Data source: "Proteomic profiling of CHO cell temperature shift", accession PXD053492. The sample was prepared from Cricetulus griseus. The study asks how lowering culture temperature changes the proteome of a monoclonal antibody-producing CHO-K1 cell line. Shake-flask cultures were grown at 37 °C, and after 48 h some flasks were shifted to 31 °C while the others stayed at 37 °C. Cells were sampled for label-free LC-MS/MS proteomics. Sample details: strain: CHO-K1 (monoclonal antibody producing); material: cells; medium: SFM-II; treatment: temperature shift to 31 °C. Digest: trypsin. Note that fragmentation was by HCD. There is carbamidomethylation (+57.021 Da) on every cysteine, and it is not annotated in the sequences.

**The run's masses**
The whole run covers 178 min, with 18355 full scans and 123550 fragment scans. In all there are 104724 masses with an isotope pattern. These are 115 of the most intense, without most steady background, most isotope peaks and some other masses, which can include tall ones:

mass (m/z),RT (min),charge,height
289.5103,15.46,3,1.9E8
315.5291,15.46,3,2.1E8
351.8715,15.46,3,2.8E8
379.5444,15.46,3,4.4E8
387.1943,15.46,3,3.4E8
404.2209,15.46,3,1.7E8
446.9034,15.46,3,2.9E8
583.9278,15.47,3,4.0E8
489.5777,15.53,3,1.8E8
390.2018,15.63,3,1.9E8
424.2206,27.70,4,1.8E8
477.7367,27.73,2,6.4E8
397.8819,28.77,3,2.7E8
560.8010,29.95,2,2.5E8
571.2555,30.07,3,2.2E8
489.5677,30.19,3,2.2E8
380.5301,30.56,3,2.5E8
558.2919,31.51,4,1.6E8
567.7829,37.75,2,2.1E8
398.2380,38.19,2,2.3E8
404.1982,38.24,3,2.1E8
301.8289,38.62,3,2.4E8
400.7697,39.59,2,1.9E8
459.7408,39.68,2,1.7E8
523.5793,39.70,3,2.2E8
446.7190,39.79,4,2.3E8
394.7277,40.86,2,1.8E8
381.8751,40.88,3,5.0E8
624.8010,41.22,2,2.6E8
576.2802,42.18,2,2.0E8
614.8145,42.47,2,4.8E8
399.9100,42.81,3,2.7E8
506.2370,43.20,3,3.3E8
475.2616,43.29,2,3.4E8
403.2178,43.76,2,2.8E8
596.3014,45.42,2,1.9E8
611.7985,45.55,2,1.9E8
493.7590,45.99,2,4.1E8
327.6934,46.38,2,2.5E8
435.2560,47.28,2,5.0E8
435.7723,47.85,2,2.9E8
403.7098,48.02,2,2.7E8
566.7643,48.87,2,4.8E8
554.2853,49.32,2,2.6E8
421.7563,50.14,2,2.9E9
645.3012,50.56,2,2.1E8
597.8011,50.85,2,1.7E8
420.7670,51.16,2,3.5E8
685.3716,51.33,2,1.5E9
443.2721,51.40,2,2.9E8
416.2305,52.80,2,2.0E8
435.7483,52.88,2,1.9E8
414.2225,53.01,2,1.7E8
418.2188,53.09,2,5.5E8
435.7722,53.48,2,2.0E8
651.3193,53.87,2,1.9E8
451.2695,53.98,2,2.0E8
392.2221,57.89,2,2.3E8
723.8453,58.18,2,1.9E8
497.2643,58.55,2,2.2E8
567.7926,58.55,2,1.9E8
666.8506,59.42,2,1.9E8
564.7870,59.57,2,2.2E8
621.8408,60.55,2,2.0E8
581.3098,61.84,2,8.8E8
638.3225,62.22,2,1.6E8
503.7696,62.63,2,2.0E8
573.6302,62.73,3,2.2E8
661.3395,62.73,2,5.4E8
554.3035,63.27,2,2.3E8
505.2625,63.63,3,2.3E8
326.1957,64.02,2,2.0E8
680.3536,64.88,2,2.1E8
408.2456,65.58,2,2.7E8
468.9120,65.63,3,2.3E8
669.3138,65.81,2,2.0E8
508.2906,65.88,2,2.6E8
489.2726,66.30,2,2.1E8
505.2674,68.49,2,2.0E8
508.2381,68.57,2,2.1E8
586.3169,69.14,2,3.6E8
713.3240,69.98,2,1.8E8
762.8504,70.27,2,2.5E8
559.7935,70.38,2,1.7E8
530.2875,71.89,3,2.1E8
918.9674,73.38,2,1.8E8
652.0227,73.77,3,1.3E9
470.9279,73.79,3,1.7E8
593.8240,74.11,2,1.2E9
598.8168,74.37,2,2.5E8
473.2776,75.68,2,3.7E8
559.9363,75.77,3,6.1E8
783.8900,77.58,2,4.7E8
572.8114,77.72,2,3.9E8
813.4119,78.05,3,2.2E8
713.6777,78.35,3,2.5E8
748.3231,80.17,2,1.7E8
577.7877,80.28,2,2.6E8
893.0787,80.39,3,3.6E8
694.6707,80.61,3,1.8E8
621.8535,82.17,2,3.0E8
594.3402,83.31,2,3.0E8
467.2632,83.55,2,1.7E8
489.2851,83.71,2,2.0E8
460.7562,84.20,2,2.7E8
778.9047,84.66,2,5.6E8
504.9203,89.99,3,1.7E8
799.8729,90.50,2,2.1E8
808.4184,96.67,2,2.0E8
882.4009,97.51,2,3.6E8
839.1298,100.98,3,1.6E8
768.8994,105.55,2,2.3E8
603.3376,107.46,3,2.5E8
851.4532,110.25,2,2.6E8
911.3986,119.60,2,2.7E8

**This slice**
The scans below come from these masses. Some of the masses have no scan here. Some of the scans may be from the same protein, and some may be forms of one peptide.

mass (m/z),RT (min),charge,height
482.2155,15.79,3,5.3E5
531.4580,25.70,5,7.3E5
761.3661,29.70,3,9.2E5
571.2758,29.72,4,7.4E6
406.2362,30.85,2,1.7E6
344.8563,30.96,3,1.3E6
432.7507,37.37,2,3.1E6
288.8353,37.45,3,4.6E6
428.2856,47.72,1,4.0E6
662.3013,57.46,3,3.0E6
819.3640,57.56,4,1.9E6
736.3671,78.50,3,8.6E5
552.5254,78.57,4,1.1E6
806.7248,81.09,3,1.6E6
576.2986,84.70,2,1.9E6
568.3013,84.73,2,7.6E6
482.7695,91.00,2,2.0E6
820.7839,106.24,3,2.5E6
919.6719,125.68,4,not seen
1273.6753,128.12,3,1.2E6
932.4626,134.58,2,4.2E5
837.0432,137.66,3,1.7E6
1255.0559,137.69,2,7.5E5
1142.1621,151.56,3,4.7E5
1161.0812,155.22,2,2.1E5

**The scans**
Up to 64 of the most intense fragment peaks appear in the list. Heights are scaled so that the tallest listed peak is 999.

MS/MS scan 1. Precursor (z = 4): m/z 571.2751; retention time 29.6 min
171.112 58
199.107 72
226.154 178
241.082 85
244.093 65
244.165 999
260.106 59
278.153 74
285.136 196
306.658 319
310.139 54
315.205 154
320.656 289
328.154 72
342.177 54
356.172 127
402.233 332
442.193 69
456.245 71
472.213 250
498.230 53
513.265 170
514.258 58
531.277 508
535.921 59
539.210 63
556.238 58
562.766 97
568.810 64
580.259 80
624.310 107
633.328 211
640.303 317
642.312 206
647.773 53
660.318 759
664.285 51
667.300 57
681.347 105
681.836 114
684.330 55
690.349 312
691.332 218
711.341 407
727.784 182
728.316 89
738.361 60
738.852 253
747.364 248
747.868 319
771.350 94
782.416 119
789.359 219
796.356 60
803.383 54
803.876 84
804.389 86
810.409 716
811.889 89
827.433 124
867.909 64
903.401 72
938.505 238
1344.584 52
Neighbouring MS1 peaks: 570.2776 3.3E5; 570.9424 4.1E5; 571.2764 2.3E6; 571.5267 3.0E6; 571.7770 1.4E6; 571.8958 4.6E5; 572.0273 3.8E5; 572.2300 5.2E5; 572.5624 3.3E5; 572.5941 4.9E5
Annotation: y2 +PK (244.165) | y3 +A (315.205) | y4 +S (402.233) | y5 +E (531.277) | y6 +E (660.318) | y7 +E (789.359) | y8 +N (903.401) | y12 (1344.584) | b4 (472.213) | b5^2 +P (285.136) | b6 +A (640.303) | b6^2 (320.656) | b7 +A (711.341) | b7^2 (356.172) | b8 +V (810.409) | b9 +K (938.505) | b11^2 +PT (568.810) | b12^2 +E (633.328) | b13^2 +N (690.349) | b14^2 +N (747.364) | b15^2 +E (811.889) | y2-18 (226.154) | y5-18 (513.265) | y6-18 (642.312) | y7-18 (771.350) | y12-17^2 (664.285) | b13-18^2 (681.347) | b13-17^2 (681.836) | b14-18^2 (738.361) | b14-17^2 (738.852) | b15-17^2 (803.383) | b16-17^2 (867.909) | a8 (782.416) | int AV (171.112) | int PT (199.107) | int EN (244.093) | int PTEN (442.193) | int KPTE (456.245) | int DREP (498.230) | int PTENN (556.238) | b14^2 isotope (747.868)
Best match: ADREPAAVKPTENNEEESAPK, probability 99%
Protein: Eukaryotic translation initiation factor 5B (Eif5b, A0A8C2LV21)

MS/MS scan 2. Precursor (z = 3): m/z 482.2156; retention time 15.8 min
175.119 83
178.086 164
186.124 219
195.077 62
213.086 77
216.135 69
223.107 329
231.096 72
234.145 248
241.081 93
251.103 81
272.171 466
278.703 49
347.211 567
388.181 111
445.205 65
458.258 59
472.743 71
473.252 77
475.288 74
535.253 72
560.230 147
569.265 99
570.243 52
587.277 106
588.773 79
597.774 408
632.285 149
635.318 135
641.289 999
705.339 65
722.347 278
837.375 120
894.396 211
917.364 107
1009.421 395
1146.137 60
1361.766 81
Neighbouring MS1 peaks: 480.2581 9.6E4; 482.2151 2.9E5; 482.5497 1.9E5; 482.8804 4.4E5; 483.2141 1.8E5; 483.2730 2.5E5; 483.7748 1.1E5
Annotation: y2 +SK (234.145) | y4 +QL (475.288) | y5 +C (635.318) | y6 +S (722.347) | y7 +N[Deamidated] (837.375) | y8 +G (894.396) | y9 +D (1009.421) | y10^2 +K (569.265) | y11^2 +G (597.774) | y12^2 +S (641.289) | b2 +YS (251.103) | y2-18 (216.135) | y4-17 (458.258) | y11-18^2 (588.773) | y12-18^2 (632.285) | a2 (223.107) | int GK (186.124) | int SGKD (388.181)
Best match: YSGKDGN[Deamidated]SCQLSK, probability 99%
Protein: Protein S100 (H671_1g3381, A0A061II04)

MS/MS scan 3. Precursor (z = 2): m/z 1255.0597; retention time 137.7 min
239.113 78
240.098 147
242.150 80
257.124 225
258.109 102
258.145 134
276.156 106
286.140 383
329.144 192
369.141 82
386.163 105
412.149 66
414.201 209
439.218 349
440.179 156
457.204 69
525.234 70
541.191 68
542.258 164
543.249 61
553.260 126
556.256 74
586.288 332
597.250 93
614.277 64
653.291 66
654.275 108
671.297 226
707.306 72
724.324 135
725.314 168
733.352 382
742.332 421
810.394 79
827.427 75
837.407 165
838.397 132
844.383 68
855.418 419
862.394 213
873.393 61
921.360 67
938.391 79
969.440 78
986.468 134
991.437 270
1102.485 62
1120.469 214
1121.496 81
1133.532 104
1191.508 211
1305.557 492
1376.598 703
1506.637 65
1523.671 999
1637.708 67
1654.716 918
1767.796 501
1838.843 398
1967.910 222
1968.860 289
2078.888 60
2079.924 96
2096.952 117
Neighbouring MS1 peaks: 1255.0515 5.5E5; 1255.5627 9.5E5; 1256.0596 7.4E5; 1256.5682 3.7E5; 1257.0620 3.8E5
Annotation: y2 +EK (276.156) | y3 +Y (439.218) | y4 +F (586.288) | y5 +F (733.352) | y6 +E (862.394) | y7 +E (991.437) | y8 +E (1120.469) | y9 +A (1191.508) | y10 +N (1305.557) | y10^2 (653.291) | y11 +A (1376.598) | y12 +F (1523.671) | y13 +M (1654.716) | y14 +L (1767.796) | y15 +A (1838.843) | y16 +E (1967.910) | b3 +DGL (286.140) | b4 +Q (414.201) | b5 +Q (542.258) | b6 +E (671.297) | b7 +A (742.332) | b8 +L (855.418) | b9 +M (986.468) | b10 +F (1133.532) | y6-18 (844.383) | y8-18 (1102.485) | y12-17 (1506.637) | y13-17 (1637.708) | y17-17 (2078.888) | b5-17 (525.234) | b6-17 (654.275) | b7-18 (724.324) | b7-17 (725.314) | b8-18 (837.407) | b8-17 (838.397) | b9-17 (969.440) | a3 (258.145) | a8 (827.427) | int QE-18 (240.098) | int LQ (242.150) | int QQ (257.124) | int QE (258.109) | int QEA (329.144) | int FYE (440.179) | int QQEA (457.204)
Best match: DGLQQEALMFANAEEEFFYEK, probability 99%
Protein: BRCA2 and CDKN1A-interacting protein (Bccip, G3IGN7)

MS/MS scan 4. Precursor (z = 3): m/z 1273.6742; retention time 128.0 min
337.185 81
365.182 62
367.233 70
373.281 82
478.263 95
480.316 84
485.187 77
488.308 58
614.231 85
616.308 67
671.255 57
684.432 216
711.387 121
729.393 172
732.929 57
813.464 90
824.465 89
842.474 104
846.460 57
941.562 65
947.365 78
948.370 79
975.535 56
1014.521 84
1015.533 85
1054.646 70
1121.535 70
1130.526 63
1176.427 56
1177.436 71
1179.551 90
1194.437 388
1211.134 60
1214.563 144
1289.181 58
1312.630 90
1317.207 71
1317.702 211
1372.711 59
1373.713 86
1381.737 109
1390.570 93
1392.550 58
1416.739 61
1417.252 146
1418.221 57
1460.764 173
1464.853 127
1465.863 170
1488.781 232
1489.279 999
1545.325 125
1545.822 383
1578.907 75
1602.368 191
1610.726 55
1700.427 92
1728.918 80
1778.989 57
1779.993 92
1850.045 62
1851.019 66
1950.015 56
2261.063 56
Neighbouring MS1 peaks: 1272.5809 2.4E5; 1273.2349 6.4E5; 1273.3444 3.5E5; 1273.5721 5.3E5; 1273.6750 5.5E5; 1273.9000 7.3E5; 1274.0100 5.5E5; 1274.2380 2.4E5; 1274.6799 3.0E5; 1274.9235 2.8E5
Annotation: y3 +IIK (373.281) | y4 +D (488.308) | y6 +PV (684.432) | y7 +E (813.464) | y8 +K (941.562) | y9 +L (1054.646) | y13 (1464.853) | y13^2 (732.929) | y14 +N (1578.907) | y16 +AE (1778.989) | y17 +A (1850.045) | y22^2 (1211.134) | y24^2 +GV (1289.181) | y25^2 +G (1317.702) | y26^2 +Q (1381.737) | y27^2 +A (1417.252) | y28^2 +S (1460.764) | y29^2 +G (1489.279) | y30^2 +I (1545.822) | y31^2 +L (1602.368) | y33^2 +PV (1700.427) | y34^2 +G (1728.918) | b6 (616.308) | b7 +L (729.393) | b8 +I (842.474) | y26-18^2 (1372.711) | b7-18 (711.387) | b8-18 (824.465) | int GPVL (367.233) | int PVLIG (480.316) | y13 isotope (1465.863) | y16 isotope (1779.993)
Best match: SFQGPVLIGSAQGGVN[Deamidated]IEDVAAENPEAILKEPVDIIK, probability 60%; alternatively SFQGPVLIGSAQGGVNIEDVAAEN[Deamidated]PEAILKEPVDIIK, probability 15%; alternatively something else, probability 25%
Positional isomers that this scan does not fully resolve.
Protein: Succinate--CoA ligase [ADP-forming] subunit beta, mitochondrial (Sucla2, A0A3L7GQL3), if the peptide is right

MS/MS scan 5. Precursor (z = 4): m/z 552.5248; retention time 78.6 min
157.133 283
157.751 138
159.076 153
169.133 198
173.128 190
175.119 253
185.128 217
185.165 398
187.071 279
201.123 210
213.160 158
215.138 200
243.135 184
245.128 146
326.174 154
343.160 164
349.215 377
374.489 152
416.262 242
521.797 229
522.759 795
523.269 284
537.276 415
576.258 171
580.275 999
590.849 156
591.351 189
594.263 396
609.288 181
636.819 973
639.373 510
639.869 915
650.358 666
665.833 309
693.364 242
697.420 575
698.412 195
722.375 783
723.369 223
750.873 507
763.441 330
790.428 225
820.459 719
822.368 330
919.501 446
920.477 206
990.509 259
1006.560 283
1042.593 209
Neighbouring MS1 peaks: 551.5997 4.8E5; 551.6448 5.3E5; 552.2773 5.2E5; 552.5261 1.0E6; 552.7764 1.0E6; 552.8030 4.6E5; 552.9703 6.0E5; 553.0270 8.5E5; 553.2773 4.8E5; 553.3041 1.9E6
Annotation: y1 +R (175.119) | y8^2 (522.759) | y9^2 +D (580.275) | y10^2 +L (636.819) | y11^2 +I (693.364) | y12^2 +D (750.873) | b5 (594.263) | b7 +LD (822.368) | b5-18 (576.258)
Best match: EHQQALDILDMEEPINRR, probability 90%
Protein: Cell division cycle protein 16 homolog isoform X1 (Cdc16, A0A9J7J4A3)

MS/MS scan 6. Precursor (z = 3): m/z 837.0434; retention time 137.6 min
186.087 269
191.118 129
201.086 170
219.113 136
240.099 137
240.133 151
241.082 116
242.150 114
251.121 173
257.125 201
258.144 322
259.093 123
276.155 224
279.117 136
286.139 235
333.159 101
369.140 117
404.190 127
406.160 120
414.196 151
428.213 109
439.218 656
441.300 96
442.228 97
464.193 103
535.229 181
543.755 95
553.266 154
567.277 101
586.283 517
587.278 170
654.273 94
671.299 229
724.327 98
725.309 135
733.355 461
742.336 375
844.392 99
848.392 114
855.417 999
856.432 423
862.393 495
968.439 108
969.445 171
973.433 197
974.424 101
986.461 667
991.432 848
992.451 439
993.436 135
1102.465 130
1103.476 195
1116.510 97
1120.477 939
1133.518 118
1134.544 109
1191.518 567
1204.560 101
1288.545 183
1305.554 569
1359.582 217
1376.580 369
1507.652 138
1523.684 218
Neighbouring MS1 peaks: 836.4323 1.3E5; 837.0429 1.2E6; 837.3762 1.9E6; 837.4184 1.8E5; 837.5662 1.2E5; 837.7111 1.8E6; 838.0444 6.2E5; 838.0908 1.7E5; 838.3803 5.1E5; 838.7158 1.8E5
Same neutral mass as scan 3, at another charge and at about the same time. Shared peaks include that scan's y5, y6, y7, y8, y9, y10, y11 and y12.
Annotation: y2 +EK (276.155) | y3 +Y (439.218) | y4 +F (586.283) | y5 +F (733.355) | y6 +E (862.393) | y7 +E (991.432) | y8 +E (1120.477) | y9 +A (1191.518) | y10 +N (1305.554) | y11 +A (1376.580) | y12 +F (1523.684) | b3 +DGL (286.139) | b4 +Q (414.196) | b6 +QE (671.299) | b7 +A (742.336) | b8 +L (855.417) | b9 +M (986.461) | b10 +F (1133.518) | b11 +A (1204.560) | y6-18 (844.392) | y7-18 (973.433) | y7-17 (974.424) | y8-18 (1102.465) | y10-17 (1288.545) | y11-17 (1359.582) | b6-17 (654.273) | b7-18 (724.327) | b7-17 (725.309) | b9-18 (968.439) | b9-17 (969.445) | b10-17 (1116.510) | a3 (258.144) | int AN (186.087) | int FA-28 (191.118) | int EA (201.086) | int FA (219.113) | int EE-18 (241.082) | int LQ (242.150) | int MF-28 (251.121) | int QQ (257.125) | int EE (259.093) | int MF (279.117) | int FANA (404.190) | int EEF (406.160) | int QEAL (442.228) | int MFAN (464.193)
Best match: DGLQQEALMFANAEEEFFYEK, probability 99%
Protein: BRCA2 and CDKN1A-interacting protein (Bccip, G3IGN7)

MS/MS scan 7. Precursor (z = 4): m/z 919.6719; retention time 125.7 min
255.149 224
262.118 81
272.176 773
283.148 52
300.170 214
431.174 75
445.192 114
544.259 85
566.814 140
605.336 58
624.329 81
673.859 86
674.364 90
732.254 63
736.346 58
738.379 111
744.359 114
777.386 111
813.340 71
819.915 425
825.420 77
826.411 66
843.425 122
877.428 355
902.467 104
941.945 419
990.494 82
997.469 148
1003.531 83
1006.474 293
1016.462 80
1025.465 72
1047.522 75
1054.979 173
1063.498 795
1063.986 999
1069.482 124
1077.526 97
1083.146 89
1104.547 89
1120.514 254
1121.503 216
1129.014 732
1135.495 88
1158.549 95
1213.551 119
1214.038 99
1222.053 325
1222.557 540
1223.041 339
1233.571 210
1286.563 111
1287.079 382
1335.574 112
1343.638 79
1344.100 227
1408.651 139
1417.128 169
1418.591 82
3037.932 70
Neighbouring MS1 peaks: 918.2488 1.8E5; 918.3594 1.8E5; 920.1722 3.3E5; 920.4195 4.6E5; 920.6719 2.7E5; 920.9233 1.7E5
Annotation: y5 (605.336) | y9^2 (566.814) | y10^2 +D (624.329) | y11^2 +V (673.859) | y12^2 +E (738.379) | y13^2 +Y (819.915) | y14^2 +D (877.428) | y15^2 +E (941.945) | y16^2 +E (1006.474) | y17^2 +N (1063.498) | y18^2 +M (1129.014) | y19^2 +W (1222.053) | y20^2 +E (1286.563) | y22^2 +FN (1417.128) | y24^3 +DV (1016.462) | b2 +WI (300.170) | b6 (744.359) | b7 +V (843.425) | b8 +F (990.494) | b9 +N (1104.547) | b10 +E (1233.571) | y16-18^2 (997.469) | y17-17^2 (1054.979) | y18-17^2 (1120.514) | y19-17^2 (1213.551) | b7-18 (825.420) | a2 (272.176) | int FN (262.118) | int DTDV (431.174) | int LDTD (445.192) | y11^2 isotope (674.364) | y19^2 isotope (1222.557)
Best match: WILDTDVFNEWMNEEDYEVDENRKPVSFR, probability 99%
Protein: SWI/SNF complex subunit SMARCC1 isoform X2 (Smarcc1, A0A8C2LFA2)

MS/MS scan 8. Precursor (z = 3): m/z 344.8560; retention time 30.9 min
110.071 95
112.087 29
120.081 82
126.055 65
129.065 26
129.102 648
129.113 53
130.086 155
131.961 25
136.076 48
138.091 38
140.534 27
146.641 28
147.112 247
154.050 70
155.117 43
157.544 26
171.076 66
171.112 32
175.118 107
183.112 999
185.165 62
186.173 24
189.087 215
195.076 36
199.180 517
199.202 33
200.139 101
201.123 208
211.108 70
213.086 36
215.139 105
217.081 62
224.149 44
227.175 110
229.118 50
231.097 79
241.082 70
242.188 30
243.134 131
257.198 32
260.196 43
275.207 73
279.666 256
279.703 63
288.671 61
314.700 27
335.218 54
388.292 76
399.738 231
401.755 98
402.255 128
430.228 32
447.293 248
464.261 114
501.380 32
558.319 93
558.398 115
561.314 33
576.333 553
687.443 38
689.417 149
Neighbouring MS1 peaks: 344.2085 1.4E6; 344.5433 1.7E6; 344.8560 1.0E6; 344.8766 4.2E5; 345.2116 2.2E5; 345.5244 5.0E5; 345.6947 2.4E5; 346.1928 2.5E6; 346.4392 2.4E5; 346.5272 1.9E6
Annotation: y1 +K (147.112) | y2 +L (260.196) | y3 +K (388.292) | y4 +L (501.380) | y5 +G (558.398) | y5^2 (279.703) | y6 +E (687.443) | b2 +SE (217.081) | y1-18 (129.102) | y1-17 (130.086) | y2-18 (242.188) | y6-18^2 (335.218) | y7-18^2 (399.738) | y8-18^2 (464.261) | a2 (189.087)
Best match: SEEEGLKLK, probability 99%
Protein: Eukaryotic translation initiation factor 5B (Eif5b, A0A8C2LV21)

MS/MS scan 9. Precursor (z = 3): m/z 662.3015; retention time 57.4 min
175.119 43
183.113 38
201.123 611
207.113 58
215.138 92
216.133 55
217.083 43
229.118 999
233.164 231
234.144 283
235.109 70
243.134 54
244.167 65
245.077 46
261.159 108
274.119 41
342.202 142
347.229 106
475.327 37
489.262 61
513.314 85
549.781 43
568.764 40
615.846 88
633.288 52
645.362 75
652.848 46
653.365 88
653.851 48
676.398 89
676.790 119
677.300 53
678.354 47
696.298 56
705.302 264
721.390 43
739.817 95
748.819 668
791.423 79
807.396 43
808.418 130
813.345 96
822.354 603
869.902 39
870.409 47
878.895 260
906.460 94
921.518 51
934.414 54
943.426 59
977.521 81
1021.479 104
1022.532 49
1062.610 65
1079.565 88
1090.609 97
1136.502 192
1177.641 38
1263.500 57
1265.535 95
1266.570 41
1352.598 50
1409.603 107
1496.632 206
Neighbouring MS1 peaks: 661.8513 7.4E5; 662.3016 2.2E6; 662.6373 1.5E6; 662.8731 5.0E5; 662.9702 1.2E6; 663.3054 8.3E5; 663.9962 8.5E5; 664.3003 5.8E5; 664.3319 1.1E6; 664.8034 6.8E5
Annotation: y2 +SK (234.144) | y3 +L (347.229) | y4 +K (475.327) | y6 +SN (676.398) | y7 +D (791.423) | y8 +D (906.460) | y9 +D (1021.479) | y10 +D (1136.502) | y10^2 (568.764) | y11 +E (1265.535) | y11^2 (633.288) | y12 +S (1352.598) | y12^2 (676.790) | y13 +G (1409.603) | y13^2 (705.302) | y14 +S (1496.632) | y14^2 (748.819) | y15^2 +F (822.354) | y16^2 +I (878.895) | y17^2 +E (943.426) | b2 +VE (229.118) | b3 +I (342.202) | b4 +F (489.262) | y2-18 (216.133) | y13-18^2 (696.298) | y14-18^2 (739.817) | y15-18^2 (813.345) | y16-18^2 (869.902) | y17-18^2 (934.414) | a2 (201.123) | int FS-28 (207.113) | int EI-28 (215.138) | int SE (217.083) | int IF-28 (233.164) | int FS (235.109) | int EI (243.134) | int ED (245.077) | int IF (261.159) | y16-18^2 isotope (870.409)
Best match: VEIFSGSEDDDDSNKLSK, probability 99%
Protein: Eukaryotic translation initiation factor 5B (Eif5b, A0A8C2LV21)

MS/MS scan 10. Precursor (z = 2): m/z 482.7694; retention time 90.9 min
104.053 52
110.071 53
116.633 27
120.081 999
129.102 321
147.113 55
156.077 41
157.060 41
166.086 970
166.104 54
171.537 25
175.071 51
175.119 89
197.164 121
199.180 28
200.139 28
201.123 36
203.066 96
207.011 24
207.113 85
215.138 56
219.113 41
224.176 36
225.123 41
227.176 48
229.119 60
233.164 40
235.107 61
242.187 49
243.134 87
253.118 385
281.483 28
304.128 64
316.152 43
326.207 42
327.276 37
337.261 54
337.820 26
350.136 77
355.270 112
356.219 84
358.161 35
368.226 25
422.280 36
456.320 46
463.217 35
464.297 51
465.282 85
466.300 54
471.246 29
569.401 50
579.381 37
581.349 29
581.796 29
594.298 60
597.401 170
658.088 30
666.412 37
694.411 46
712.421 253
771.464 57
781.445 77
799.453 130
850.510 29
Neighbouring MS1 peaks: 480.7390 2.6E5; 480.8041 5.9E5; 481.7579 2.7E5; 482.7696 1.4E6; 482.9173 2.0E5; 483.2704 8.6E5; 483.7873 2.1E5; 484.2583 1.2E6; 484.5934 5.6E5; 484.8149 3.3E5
Annotation: y1 +F (166.086) | y2 +S (253.118) | b2 +KL (242.187) | b3 +L (355.270) | b5 +EL (597.401) | b6 +D (712.421) | b7 +S (799.453) | y2-18 (235.107) | y3-18 (350.136) | y4-18 (463.217) | b2-18 (224.176) | b3-18 (337.261) | b4-18 (466.300) | b5-18 (579.381) | b6-18 (694.411) | b7-18 (781.445) | a3 (327.276) | a5 (569.401) | a7 (771.464) | int DS-28 (175.071) | int LL-28 (199.180) | int LD-28 (201.123) | int DS (203.066) | int LE-28 (215.138) | int LE-18 (225.123) | int LL (227.176) | int LD (229.119) | int LE (243.134) | int LDS (316.152) | int LLE (356.219) | int ELD (358.161) | int LELD (471.246) | imm. F (120.081)
Best match: KLLELDSF, probability 98%
Protein: Proteasome activator complex subunit 3 (Psme3, G3HLZ2)

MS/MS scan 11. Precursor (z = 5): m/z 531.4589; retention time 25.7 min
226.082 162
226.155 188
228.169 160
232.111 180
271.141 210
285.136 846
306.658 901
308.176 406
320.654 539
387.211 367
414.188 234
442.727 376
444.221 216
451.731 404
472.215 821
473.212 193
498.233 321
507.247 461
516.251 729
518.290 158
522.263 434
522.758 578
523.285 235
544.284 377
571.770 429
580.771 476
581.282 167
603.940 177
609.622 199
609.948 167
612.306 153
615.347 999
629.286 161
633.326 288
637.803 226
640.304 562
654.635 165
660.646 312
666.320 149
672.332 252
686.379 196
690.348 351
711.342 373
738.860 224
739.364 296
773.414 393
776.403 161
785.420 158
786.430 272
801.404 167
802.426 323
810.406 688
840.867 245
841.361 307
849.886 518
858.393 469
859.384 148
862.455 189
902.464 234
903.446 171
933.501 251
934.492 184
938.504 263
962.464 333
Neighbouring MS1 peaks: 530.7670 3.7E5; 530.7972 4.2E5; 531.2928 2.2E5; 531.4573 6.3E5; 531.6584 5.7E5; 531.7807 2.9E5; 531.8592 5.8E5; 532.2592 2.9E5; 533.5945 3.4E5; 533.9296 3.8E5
Compared with scan 1, this peptide measures about 371.19 Da heavier. Recurring here: that scan's b5^2, b6, b6^2, b7, b8, b9, b12^2 and b13^2. Shifted by that mass: that scan's y2 to 615.347 (y5 here), y3 to 686.379 (y6 here), y4 to 773.414 (y7 here), y5 to 902.464 (y8 here).
Annotation: y4 (518.290) | y5 +P (615.347) | y5^2 (308.176) | y6 +A (686.379) | y7 +S (773.414) | y7^2 (387.211) | y8 +E (902.464) | y8^2 (451.731) | y9^2 +E (516.251) | y10^2 +E (580.771) | y11^2 +N (637.803) | y15^2 (858.393) | b4 (472.215) | b5^2 +P (285.136) | b6 +A (640.304) | b6^2 (320.654) | b7 +A (711.342) | b8 +V (810.406) | b9 +K (938.504) | b12^2 +PTE (633.326) | b13^2 +N (690.348) | y8-18^2 (442.727) | y9-18^2 (507.247) | y10-18^2 (571.770) | y11-17^2 (629.286) | y15-17^2 (849.886) | b14-17^2 (738.860) | a4 (444.221) | a6 (612.306) | int KP (226.155) | int VK (228.169) | int DREP (498.233) | b14-17^2 isotope (739.364)
Best match: ADREPAAVKPTENNEEESAPKQDK, probability 99%
Protein: Eukaryotic translation initiation factor 5B (Eif5b, A0A8C2LV21)

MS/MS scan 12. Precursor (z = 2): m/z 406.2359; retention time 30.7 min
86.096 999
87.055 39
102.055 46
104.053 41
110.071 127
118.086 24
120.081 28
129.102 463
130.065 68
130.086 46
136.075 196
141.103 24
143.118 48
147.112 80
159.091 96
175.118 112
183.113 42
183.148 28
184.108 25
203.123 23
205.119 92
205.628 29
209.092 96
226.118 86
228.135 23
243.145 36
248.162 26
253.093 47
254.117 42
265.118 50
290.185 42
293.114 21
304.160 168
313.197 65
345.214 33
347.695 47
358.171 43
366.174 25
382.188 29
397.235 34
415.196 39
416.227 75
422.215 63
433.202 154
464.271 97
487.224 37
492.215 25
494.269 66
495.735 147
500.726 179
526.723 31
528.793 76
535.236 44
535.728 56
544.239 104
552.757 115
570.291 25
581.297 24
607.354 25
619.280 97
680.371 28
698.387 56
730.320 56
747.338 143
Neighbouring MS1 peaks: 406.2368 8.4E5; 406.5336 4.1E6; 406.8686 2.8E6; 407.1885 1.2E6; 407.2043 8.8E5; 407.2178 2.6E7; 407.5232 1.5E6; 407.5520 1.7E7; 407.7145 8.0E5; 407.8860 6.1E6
Annotation: y1 +V (118.086) | y2 +S (205.119) | y4^2 +HL (228.135) | y5 +D (570.291) | y6 +K (698.387) | b4 (494.269) | b5 +L (607.354) | b6^2 +S (347.695) | y6-18 (680.371) | prec-18^2 (397.235) | imm. L/I (86.096) | imm. H (110.071)
Best match: LKDHLSV, probability 75%; alternatively something else, probability 25%
Protein: BRCA2 and CDKN1A-interacting protein (Bccip, G3IGN7), if the peptide is right

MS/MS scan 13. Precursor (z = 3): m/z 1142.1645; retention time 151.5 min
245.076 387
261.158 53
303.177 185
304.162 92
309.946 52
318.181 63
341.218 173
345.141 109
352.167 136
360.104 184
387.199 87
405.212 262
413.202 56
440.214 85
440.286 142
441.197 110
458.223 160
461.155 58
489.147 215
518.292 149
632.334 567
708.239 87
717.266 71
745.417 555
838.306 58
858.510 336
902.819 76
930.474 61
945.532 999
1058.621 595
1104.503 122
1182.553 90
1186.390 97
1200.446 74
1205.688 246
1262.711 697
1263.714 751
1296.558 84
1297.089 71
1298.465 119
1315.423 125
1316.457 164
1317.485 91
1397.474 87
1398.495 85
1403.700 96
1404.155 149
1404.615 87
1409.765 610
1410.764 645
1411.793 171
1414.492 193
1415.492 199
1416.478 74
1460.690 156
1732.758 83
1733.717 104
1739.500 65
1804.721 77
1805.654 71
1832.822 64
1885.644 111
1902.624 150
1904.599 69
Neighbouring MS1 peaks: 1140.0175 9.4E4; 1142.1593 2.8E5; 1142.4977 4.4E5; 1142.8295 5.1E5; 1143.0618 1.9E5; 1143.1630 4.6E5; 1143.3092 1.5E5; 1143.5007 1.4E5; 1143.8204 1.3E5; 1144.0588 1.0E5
Annotation: y2 +ER (304.162) | y3 +T (405.212) | y4 +L (518.292) | y5 +N (632.334) | y6 +L (745.417) | y7 +L (858.510) | y8 +S (945.532) | y9 +I (1058.621) | y10 +F (1205.688) | y11 +G (1262.711) | y12 +F (1409.765) | b3 +QTD (345.141) | b4 +I (458.223) | b10 (1186.390) | b11 +E (1315.423) | b12 +V (1414.492) | b16 (1902.624) | y3-18 (387.199) | b4-18 (440.214) | b4-17 (441.197) | b12-17 (1397.474) | int ED (245.076) | int IF (261.158) | int IFG (318.181) | int LLN (341.218) | int FGF (352.167) | int DDE (360.104) | int DEDE (489.147) | y11 isotope (1263.714) | y12 isotope (1410.764) | b12 isotope (1415.492)
Best match: QTDIS[Phospho]EDSDDEVDEDEIFGFISLLNLTER, probability 55%; alternatively QTDISEDS[Phospho]DDEVDEDEIFGFISLLNLTER, probability 40%
Positional isomers that this scan does not fully resolve.
Protein: BRCA2 and CDKN1A-interacting protein (Bccip, G3IGN7)

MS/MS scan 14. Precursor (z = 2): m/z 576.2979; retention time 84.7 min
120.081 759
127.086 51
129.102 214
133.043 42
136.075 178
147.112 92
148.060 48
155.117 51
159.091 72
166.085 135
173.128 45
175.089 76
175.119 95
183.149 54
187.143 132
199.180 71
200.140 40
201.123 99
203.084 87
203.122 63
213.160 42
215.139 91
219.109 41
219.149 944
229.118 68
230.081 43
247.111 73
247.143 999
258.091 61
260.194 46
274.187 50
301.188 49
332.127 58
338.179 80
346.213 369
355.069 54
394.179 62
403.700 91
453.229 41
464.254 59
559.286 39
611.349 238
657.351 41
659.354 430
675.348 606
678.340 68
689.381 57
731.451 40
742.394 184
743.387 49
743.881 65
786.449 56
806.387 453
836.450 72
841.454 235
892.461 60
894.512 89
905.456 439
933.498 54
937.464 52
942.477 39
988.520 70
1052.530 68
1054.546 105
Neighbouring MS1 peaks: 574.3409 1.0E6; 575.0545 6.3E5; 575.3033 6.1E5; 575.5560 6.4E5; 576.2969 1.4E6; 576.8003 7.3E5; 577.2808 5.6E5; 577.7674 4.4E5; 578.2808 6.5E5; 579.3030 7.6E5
Annotation: y1 +K (147.112) | y2 +L (260.194) | y4 +GM[Oxidation] (464.254) | y6 +PN (675.348) | y6^2 (338.179) | y7 +M (806.387) | y7^2 (403.700) | y8 +V (905.456) | y8^2 (453.229) | y9 +F (1052.530) | b2 +VF (247.143) | b3 +V (346.213) | y1-18 (129.102) | y6-64 (611.349) | y7-64 (742.394) | y8-64 (841.454) | y9-64 (988.520) | a2 (219.149) | imm. F (120.081)
Best match: VFVMPNGM[Oxidation]LK, probability 98%
Protein: Proteasome activator complex subunit 3 (Psme3, G3HLZ2)

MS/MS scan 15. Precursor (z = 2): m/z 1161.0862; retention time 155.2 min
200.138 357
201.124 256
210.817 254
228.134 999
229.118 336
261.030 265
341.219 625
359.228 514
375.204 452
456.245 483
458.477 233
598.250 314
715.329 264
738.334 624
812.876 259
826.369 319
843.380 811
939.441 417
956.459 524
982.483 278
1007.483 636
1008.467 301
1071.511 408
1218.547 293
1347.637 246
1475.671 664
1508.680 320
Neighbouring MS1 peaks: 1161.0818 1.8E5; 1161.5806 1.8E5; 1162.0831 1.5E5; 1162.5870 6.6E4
Annotation: y4 (359.228) | b2 +LD (229.118) | b4 +LN (456.245) | b7 +SDG (715.329) | b8 +Q (843.380) | b9 +L (956.459) | b10 +D (1071.511) | b11 +F (1218.547) | b13 +QE (1475.671) | y3-18 (228.134) | y4-18 (341.219) | b8-17 (826.369) | b9-17 (939.441) | a2 (201.124) | int FLN (375.204)
Best match: LDLNSDGQLDFQEFLNLIGGL, probability 90%
Protein: Protein S100 (H671_1g3381, A0A061II04)

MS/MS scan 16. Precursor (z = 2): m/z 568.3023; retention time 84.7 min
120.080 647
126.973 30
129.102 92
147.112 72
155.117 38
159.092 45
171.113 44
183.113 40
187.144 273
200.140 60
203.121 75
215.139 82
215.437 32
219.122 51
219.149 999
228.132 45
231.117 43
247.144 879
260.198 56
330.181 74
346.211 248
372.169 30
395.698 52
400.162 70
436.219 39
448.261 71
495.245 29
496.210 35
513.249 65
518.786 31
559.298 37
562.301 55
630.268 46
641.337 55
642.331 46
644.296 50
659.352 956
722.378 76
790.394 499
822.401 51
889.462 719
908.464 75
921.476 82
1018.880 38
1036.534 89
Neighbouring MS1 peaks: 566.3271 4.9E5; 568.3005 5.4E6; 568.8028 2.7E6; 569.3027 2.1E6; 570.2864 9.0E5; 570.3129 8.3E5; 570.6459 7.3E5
Against scan 14, this peptide measures about 15.99 Da lighter. Shared peaks include scan 14's b2, b3, y1 and y2. Shifted by that mass, divided by the ion's charge: that scan's y4 to 448.261, y6 to 659.352, y6^2 to 330.181, y7 to 790.394, y7^2 to 395.698.
Annotation: y1 +K (147.112) | y2 +L (260.198) | y4 +GM (448.261) | y5 +N (562.301) | y6 +P (659.352) | y6^2 (330.181) | y7 +M (790.394) | y7^2 (395.698) | y8 +V (889.462) | y9 +F (1036.534) | b2 +VF (247.144) | b3 +V (346.211) | y1-18 (129.102) | y6-17 (642.331) | a2 (219.149) | prec-18^2 (559.298) | int VM-28 (203.121) | int VM (231.117) | int MPNG (400.162) | int PNGML (513.249) | imm. F (120.080)
Best match: VFVMPNGMLK, probability 99%
Protein: Proteasome activator complex subunit 3 (Psme3, G3HLZ2)

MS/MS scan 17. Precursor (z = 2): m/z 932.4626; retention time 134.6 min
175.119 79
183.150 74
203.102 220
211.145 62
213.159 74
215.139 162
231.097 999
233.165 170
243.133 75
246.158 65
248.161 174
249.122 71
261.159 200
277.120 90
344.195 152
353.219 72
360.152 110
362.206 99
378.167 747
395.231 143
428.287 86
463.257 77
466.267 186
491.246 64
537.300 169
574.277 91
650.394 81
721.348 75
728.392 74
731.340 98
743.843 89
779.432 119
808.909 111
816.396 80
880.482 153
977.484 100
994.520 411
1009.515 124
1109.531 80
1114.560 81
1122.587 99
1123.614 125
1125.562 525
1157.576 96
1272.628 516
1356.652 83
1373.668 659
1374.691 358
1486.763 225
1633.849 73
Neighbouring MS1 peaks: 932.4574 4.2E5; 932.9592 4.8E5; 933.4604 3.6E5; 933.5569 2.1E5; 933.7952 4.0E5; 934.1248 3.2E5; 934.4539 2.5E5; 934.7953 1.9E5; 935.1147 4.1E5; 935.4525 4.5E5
Annotation: y2 +TK (248.161) | y3 +F (395.231) | y4 +A (466.267) | y5 +A (537.300) | y6 +L (650.394) | y7 +E (779.432) | y8 +T (880.482) | y9 +N (994.520) | y10 +M (1125.562) | y11 +F (1272.628) | y12 +T (1373.668) | y13 +L (1486.763) | y14 +F (1633.849) | b2 +TE (231.097) | b3 +F (378.167) | b4 +L (491.246) | y9-17 (977.484) | y12-17 (1356.652) | y14-17^2 (808.909) | b3-18 (360.152) | b5-18 (574.277) | b6-18 (721.348) | a2 (203.102) | a4 (463.257) | int LT (215.139) | int FL-28 (233.165) | int EL (243.133) | int TF (249.122) | int FL (261.159) | int EF (277.120) | int FLT-18 (344.195) | int FLT (362.206)
Best match: TEFLTFMNTELAAFTK, probability 99%
Protein: Protein S100 (H671_1g3381, A0A061II04)

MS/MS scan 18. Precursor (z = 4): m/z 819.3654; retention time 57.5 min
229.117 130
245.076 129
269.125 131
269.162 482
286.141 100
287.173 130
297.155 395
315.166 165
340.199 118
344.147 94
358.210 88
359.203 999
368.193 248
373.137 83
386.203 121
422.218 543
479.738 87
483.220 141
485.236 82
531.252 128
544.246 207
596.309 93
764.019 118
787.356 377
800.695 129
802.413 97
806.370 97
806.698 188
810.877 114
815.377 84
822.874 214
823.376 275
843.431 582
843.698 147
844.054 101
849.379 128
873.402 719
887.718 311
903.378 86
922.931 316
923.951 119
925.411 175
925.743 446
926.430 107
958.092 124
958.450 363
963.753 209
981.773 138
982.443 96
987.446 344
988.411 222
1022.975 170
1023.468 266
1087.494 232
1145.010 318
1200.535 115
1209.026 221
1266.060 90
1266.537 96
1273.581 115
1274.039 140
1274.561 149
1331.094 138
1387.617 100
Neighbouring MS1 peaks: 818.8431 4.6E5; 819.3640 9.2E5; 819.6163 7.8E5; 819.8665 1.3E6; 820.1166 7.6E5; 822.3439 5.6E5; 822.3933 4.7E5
Annotation: y3 +PSR (359.203) | y5 +GD (531.252) | y8 +PSK (843.431) | y8^2 (422.218) | y9 +D (958.450) | y9^2 (479.738) | y10 +E (1087.494) | y10^2 (544.246) | y15^2 (787.356) | y16^2 +A (822.874) | y17^2 +T (873.402) | y18^2 +V (922.931) | y20^2 +EA (1022.975) | y22^2 +DE (1145.010) | y23^2 +Q (1209.026) | y23^3 (806.370) | y24^3 +E (849.379) | y25^3 +D (887.718) | y26^2 +L (1387.617) | y26^3 (925.411) | y27^3 +D (963.753) | y28^3 +A (987.446) | b4 (315.166) | b5 +A (386.203) | y23-17^2 (1200.535) | b4-18 (297.155) | b5-18 (368.193) | b6-18 (483.220) | b7-18 (596.309) | a4 (287.173) | a5 (358.210) | int DL (229.117) | int DE (245.076) | int VAD (286.141) | int DLD (344.147) | int DEQ (373.137) | int PSKGD (485.236) | y23^3 isotope (806.698) | y16^2 isotope (823.376) | y26^3 isotope (925.743) | y20^2 isotope (1023.468)
Best match: GGTVADLDEQDEEAVTAGGKEDEDPSKGDPSR, probability 99%
Protein: SWI/SNF complex subunit SMARCC1 isoform X2 (Smarcc1, A0A8C2LFA2)

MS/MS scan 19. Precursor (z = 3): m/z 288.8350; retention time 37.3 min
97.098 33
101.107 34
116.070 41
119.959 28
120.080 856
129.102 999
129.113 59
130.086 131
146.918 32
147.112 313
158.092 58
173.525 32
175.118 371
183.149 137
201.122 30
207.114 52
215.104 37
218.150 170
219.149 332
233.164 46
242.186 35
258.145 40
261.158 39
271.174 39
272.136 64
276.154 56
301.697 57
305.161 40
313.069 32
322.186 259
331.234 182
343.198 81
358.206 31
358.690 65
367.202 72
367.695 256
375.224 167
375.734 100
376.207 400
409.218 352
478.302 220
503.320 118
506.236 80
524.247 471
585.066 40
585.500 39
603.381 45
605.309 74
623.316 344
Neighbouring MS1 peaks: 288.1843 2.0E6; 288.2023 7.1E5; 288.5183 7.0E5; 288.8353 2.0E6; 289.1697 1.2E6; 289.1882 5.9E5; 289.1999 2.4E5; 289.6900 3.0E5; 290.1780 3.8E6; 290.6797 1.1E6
Annotation: y1 +R (175.118) | y2 +F (322.186) | y3 +S (409.218) | y4 +D (524.247) | y5 +V (623.316) | y6^2 +K (376.207) | b2 +LK (242.186) | y1-17 (158.092) | y2-17 (305.161) | y4-18 (506.236) | y5-18 (605.309) | y6-18^2 (367.202) | y6-17^2 (367.695) | int VD (215.104) | int KVD (343.198) | imm. K (101.107) | imm. F (120.080) | imm. R (129.113)
Best match: LKVDSFR, probability 99%
Protein: Proteasome activator complex subunit 3 (Psme3, G3HLZ2)

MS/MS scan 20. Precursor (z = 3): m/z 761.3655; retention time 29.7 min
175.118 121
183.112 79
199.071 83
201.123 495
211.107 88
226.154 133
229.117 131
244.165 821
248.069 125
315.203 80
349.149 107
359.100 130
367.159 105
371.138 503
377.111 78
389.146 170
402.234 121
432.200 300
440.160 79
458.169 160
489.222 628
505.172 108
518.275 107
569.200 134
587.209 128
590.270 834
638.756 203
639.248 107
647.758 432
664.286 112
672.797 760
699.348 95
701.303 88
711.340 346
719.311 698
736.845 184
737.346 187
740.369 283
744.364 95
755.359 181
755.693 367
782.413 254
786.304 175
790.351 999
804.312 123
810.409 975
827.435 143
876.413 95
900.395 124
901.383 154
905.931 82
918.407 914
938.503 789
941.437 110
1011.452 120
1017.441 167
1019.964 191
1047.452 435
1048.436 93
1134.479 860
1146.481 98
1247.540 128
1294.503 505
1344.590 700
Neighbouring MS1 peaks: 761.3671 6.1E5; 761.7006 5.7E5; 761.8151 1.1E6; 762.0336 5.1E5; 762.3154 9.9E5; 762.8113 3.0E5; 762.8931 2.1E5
Same neutral mass as scan 1, at another charge and at about the same time. Shared peaks include scan 1's b7, b8, b9, y2, y3, y4 and y12.
Annotation: y2 +PK (244.165) | y3 +A (315.203) | y4 +S (402.234) | y9 (1017.441) | y10 +E (1146.481) | y11 +T (1247.540) | y12 +P (1344.590) | y12^2 (672.797) | y13^2 +K (736.845) | y17^2 (905.931) | y19^3 +RE (699.348) | b7 (711.340) | b8 +V (810.409) | b9 +K (938.503) | b10^2 +P (518.275) | b16^2 (876.413) | b19^2 +ESA (1019.964) | y2-18 (226.154) | y12-17^2 (664.286) | b19-17^2 (1011.452) | a8 (782.413) | prec-18^3 (755.359) | prec-17^3 (755.693) | y13^2 isotope (737.346)
Best match: ADREPAAVKPTENNEEESAPK, probability 99%
Protein: Eukaryotic translation initiation factor 5B (Eif5b, A0A8C2LV21)
Further peaks fit a co-eluting peptide: EVCSEQAETGPCR [z=2] - y1 (175.118) | b2 (229.117) | b3 (389.146) | y3 (432.200) | y4 (489.222) | y5 (590.270) | y6 (719.311) | y7 (790.351) | b7 (804.312) | y8 (918.407) | y9 (1047.452) | y10 (1134.479)

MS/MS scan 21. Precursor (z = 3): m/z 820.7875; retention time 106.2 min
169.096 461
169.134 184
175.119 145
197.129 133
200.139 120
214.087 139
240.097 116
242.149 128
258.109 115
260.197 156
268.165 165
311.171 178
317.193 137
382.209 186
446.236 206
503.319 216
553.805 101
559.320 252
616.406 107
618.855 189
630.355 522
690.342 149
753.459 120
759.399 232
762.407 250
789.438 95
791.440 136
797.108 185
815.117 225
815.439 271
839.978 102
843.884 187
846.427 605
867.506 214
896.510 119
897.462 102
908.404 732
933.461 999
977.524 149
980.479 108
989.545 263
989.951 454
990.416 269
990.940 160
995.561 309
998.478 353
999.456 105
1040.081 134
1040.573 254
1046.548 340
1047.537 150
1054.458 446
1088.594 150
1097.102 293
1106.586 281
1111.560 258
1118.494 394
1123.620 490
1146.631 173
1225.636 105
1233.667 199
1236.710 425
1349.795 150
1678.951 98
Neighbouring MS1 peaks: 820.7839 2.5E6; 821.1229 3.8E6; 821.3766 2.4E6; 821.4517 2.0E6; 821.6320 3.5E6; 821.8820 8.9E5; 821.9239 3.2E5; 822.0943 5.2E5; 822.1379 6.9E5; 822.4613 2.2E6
Annotation: y2 +IK (260.197) | y5 +GSV (503.319) | y6 +I (616.406) | y7 +H (753.459) | y8 +N (867.506) | y9 +Q (995.561) | y10 +Q (1123.620) | y11 +I (1236.710) | y11^2 (618.855) | y12 +L (1349.795) | y15 +TDL (1678.951) | y15^2 (839.978) | y16^2 +L (896.510) | y18^2 +GE (989.545) | y19^2 +T (1040.081) | y20^2 +N (1097.102) | y21^2 +V (1146.631) | y22^3 +P (797.108) | b2 +AP (169.096) | b3 +V (268.165) | b4 +N (382.209) | b10 (998.478) | b11 +L (1111.560) | y10-17 (1106.586) | y10-17^2 (553.805) | y20-17^2 (1088.594) | b10-18 (980.479) | prec-17^3 (815.117) | int PVN (311.171)
Best match: APVNTGELTDLLIQQNHIGSVIK, probability 99%
Protein: BRCA2 and CDKN1A-interacting protein (Bccip, G3IGN7)
Further peaks fit a co-eluting peptide: AKVDEFPLCGHMVSDEYEQLSSEALEAAR [z=4] - y1 (175.119) | b2 (200.139) | y3 (317.193) | y4 (446.236) | y5 (559.320) | y6 (630.355) | b6 (690.342) | y7 (759.399) | y8 (846.427) | y9 (933.461) | y10 (1046.548)

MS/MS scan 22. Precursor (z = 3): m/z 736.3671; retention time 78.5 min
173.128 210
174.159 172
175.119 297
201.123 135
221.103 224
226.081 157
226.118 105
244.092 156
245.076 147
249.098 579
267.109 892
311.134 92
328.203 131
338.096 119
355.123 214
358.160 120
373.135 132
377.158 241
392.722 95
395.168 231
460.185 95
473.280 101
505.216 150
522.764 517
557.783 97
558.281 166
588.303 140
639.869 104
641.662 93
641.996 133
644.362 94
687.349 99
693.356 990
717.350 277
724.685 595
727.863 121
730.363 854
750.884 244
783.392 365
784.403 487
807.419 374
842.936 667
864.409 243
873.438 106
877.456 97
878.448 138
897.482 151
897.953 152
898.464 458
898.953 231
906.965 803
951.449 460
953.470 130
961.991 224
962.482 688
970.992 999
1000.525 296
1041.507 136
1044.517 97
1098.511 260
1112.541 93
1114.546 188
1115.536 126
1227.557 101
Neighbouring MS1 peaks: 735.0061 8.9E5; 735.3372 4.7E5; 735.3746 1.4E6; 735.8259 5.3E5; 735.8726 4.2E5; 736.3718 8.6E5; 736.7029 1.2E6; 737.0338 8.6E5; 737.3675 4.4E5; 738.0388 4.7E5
Same neutral mass as scan 5, at another charge and at about the same time. Shared peaks include scan 5's y1, y8^2, y11^2 and y12^2.
Annotation: y1 +R (175.119) | y5^2 (328.203) | y6^2 +E (392.722) | y8 +ME (1044.517) | y8^2 (522.764) | y11^2 +ILD (693.356) | y12^2 +D (750.884) | y13^2 +L (807.419) | y14^2 +A (842.936) | y15^2 +Q (906.965) | y16^2 +Q (970.992) | b2 +EH (267.109) | b3 +Q (395.168) | y15-18^2 (897.953) | y15-17^2 (898.464) | y16-18^2 (961.991) | y16-17^2 (962.482) | b2-18 (249.098) | b3-18 (377.158) | b4-18 (505.216) | prec-18^3 (730.363)
Best match: EHQQALDILDMEEPINRR, probability 99%
Protein: Cell division cycle protein 16 homolog isoform X1 (Cdc16, A0A9J7J4A3)
Further peaks fit a co-eluting peptide: ENEFSFEDNAIR [z=2] - b2 (244.092) | b3 (373.135) | y4 (473.280) | y6 (717.350) | y8 (951.449) | y9 (1098.511) | y10 (1227.557)

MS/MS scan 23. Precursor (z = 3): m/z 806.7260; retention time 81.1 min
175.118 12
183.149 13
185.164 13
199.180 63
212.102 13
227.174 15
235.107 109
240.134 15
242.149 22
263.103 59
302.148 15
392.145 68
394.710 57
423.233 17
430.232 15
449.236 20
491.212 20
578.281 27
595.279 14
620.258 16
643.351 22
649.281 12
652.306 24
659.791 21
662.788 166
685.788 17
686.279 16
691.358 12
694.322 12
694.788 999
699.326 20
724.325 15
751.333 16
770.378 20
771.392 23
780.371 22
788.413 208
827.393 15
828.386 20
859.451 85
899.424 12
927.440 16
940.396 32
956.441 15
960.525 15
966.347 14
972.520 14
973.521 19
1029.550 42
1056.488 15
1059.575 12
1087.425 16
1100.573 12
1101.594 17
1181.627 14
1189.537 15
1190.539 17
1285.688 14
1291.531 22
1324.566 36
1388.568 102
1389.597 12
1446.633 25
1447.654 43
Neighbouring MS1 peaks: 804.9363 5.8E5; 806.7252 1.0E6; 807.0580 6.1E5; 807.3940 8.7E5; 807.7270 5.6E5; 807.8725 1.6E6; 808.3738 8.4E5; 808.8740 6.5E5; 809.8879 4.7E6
Annotation: y4 (449.236) | y5 +E (578.281) | y6 +L (691.358) | y7 +P (788.413) | y7^2 (394.710) | y8 +A (859.451) | y8^2 (430.232) | y9 +L (972.520) | y10 +G (1029.550) | y11 +A (1100.573) | b2 +DF (263.103) | b3 +E (392.145) | b4 +V (491.212) | b5 +E (620.258) | b10 (1189.537) | b10^2 (595.279) | b11^2 +E (659.791) | b12 +A (1389.597) | b13 +G (1446.633) | b14^2 +L (780.371) | y7-17 (771.392) | b7-18 (827.393) | b7-17 (828.386) | a2 (235.107) | int AGL (242.149) | b10 isotope (1190.539)
Best match: DFEVEKPNTEEAGLAPLENSTK, probability 99%
Protein: Cell division cycle protein 16 homolog isoform X1 (Cdc16, A0A9J7J4A3)

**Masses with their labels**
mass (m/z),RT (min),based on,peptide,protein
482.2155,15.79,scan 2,YSGKDGN[Deamidated]SCQLSK,Protein S100 (A0A061II04)
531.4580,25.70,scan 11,ADREPAAVKPTENNEEESAPKQDK,Eif5b
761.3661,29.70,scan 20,ADREPAAVKPTENNEEESAPK,Eif5b
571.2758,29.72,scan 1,ADREPAAVKPTENNEEESAPK,Eif5b
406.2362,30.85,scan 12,LKDHLSV (uncertain),"Bccip, if the peptide is right"
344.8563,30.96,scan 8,SEEEGLKLK,Eif5b
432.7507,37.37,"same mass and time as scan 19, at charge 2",LKVDSFR,Psme3
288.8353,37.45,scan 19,LKVDSFR,Psme3
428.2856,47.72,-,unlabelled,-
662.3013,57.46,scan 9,VEIFSGSEDDDDSNKLSK,Eif5b
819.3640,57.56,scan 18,GGTVADLDEQDEEAVTAGGKEDEDPSKGDPSR,Smarcc1
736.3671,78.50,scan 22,EHQQALDILDMEEPINRR,Cdc16
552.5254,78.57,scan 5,EHQQALDILDMEEPINRR,Cdc16
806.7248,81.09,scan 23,DFEVEKPNTEEAGLAPLENSTK,Cdc16
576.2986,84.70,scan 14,VFVMPNGM[Oxidation]LK,Psme3
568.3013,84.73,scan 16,VFVMPNGMLK,Psme3
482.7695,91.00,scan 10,KLLELDSF,Psme3
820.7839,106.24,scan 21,APVNTGELTDLLIQQNHIGSVIK,Bccip
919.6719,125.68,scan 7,WILDTDVFNEWMNEEDYEVDENRKPVSFR,Smarcc1
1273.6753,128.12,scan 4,SFQGPVLIGSAQGGVN[Deamidated]IEDVAAENPEAILKEPVDIIK (uncertain),"Sucla2, if the peptide is right"
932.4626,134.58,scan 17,TEFLTFMNTELAAFTK,Protein S100 (A0A061II04)
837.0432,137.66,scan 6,DGLQQEALMFANAEEEFFYEK,Bccip
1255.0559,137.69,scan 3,DGLQQEALMFANAEEEFFYEK,Bccip
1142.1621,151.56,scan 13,QTDIS[Phospho]EDSDDEVDEDEIFGFISLLNLTER (site uncertain),Bccip
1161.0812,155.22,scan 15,LDLNSDGQLDFQEFLNLIGGL,Protein S100 (A0A061II04)

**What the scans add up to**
- Scans 1, 8, 9, 11 and 20: 4 peptides of Eukaryotic translation initiation factor 5B (Eif5b, A0A8C2LV21). These scans cover residues 74-97, 132-149 and 275-283 of its 1217 residues.
- Scans 2, 15 and 17: 3 peptides of Protein S100 (H671_1g3381, A0A061II04). These scans cover residues 21-49 and 70-90 of its 106 residues.
- Scans 3, 6, 13 and 21: 3 peptides of BRCA2 and CDKN1A-interacting protein (Bccip, G3IGN7). These scans cover residues 84-135 and 238-258 of its 313 residues. Scan 12 may belong here too.
- Scans 5, 22 and 23: 2 peptides of Cell division cycle protein 16 homolog isoform X1 (Cdc16, A0A9J7J4A3). These scans cover residues 111-128 and 593-614 of its 646 residues.
- Scans 7 and 18: 2 peptides of SWI/SNF complex subunit SMARCC1 isoform X2 (Smarcc1, A0A8C2LFA2). These scans cover residues 268-296 and 401-432 of its 1109 residues.
- Scans 10, 14, 16 and 19: 3 peptides of Proteasome activator complex subunit 3 (Psme3, G3HLZ2). These scans cover residues 13-19, 37-44 and 101-110 of its 254 residues.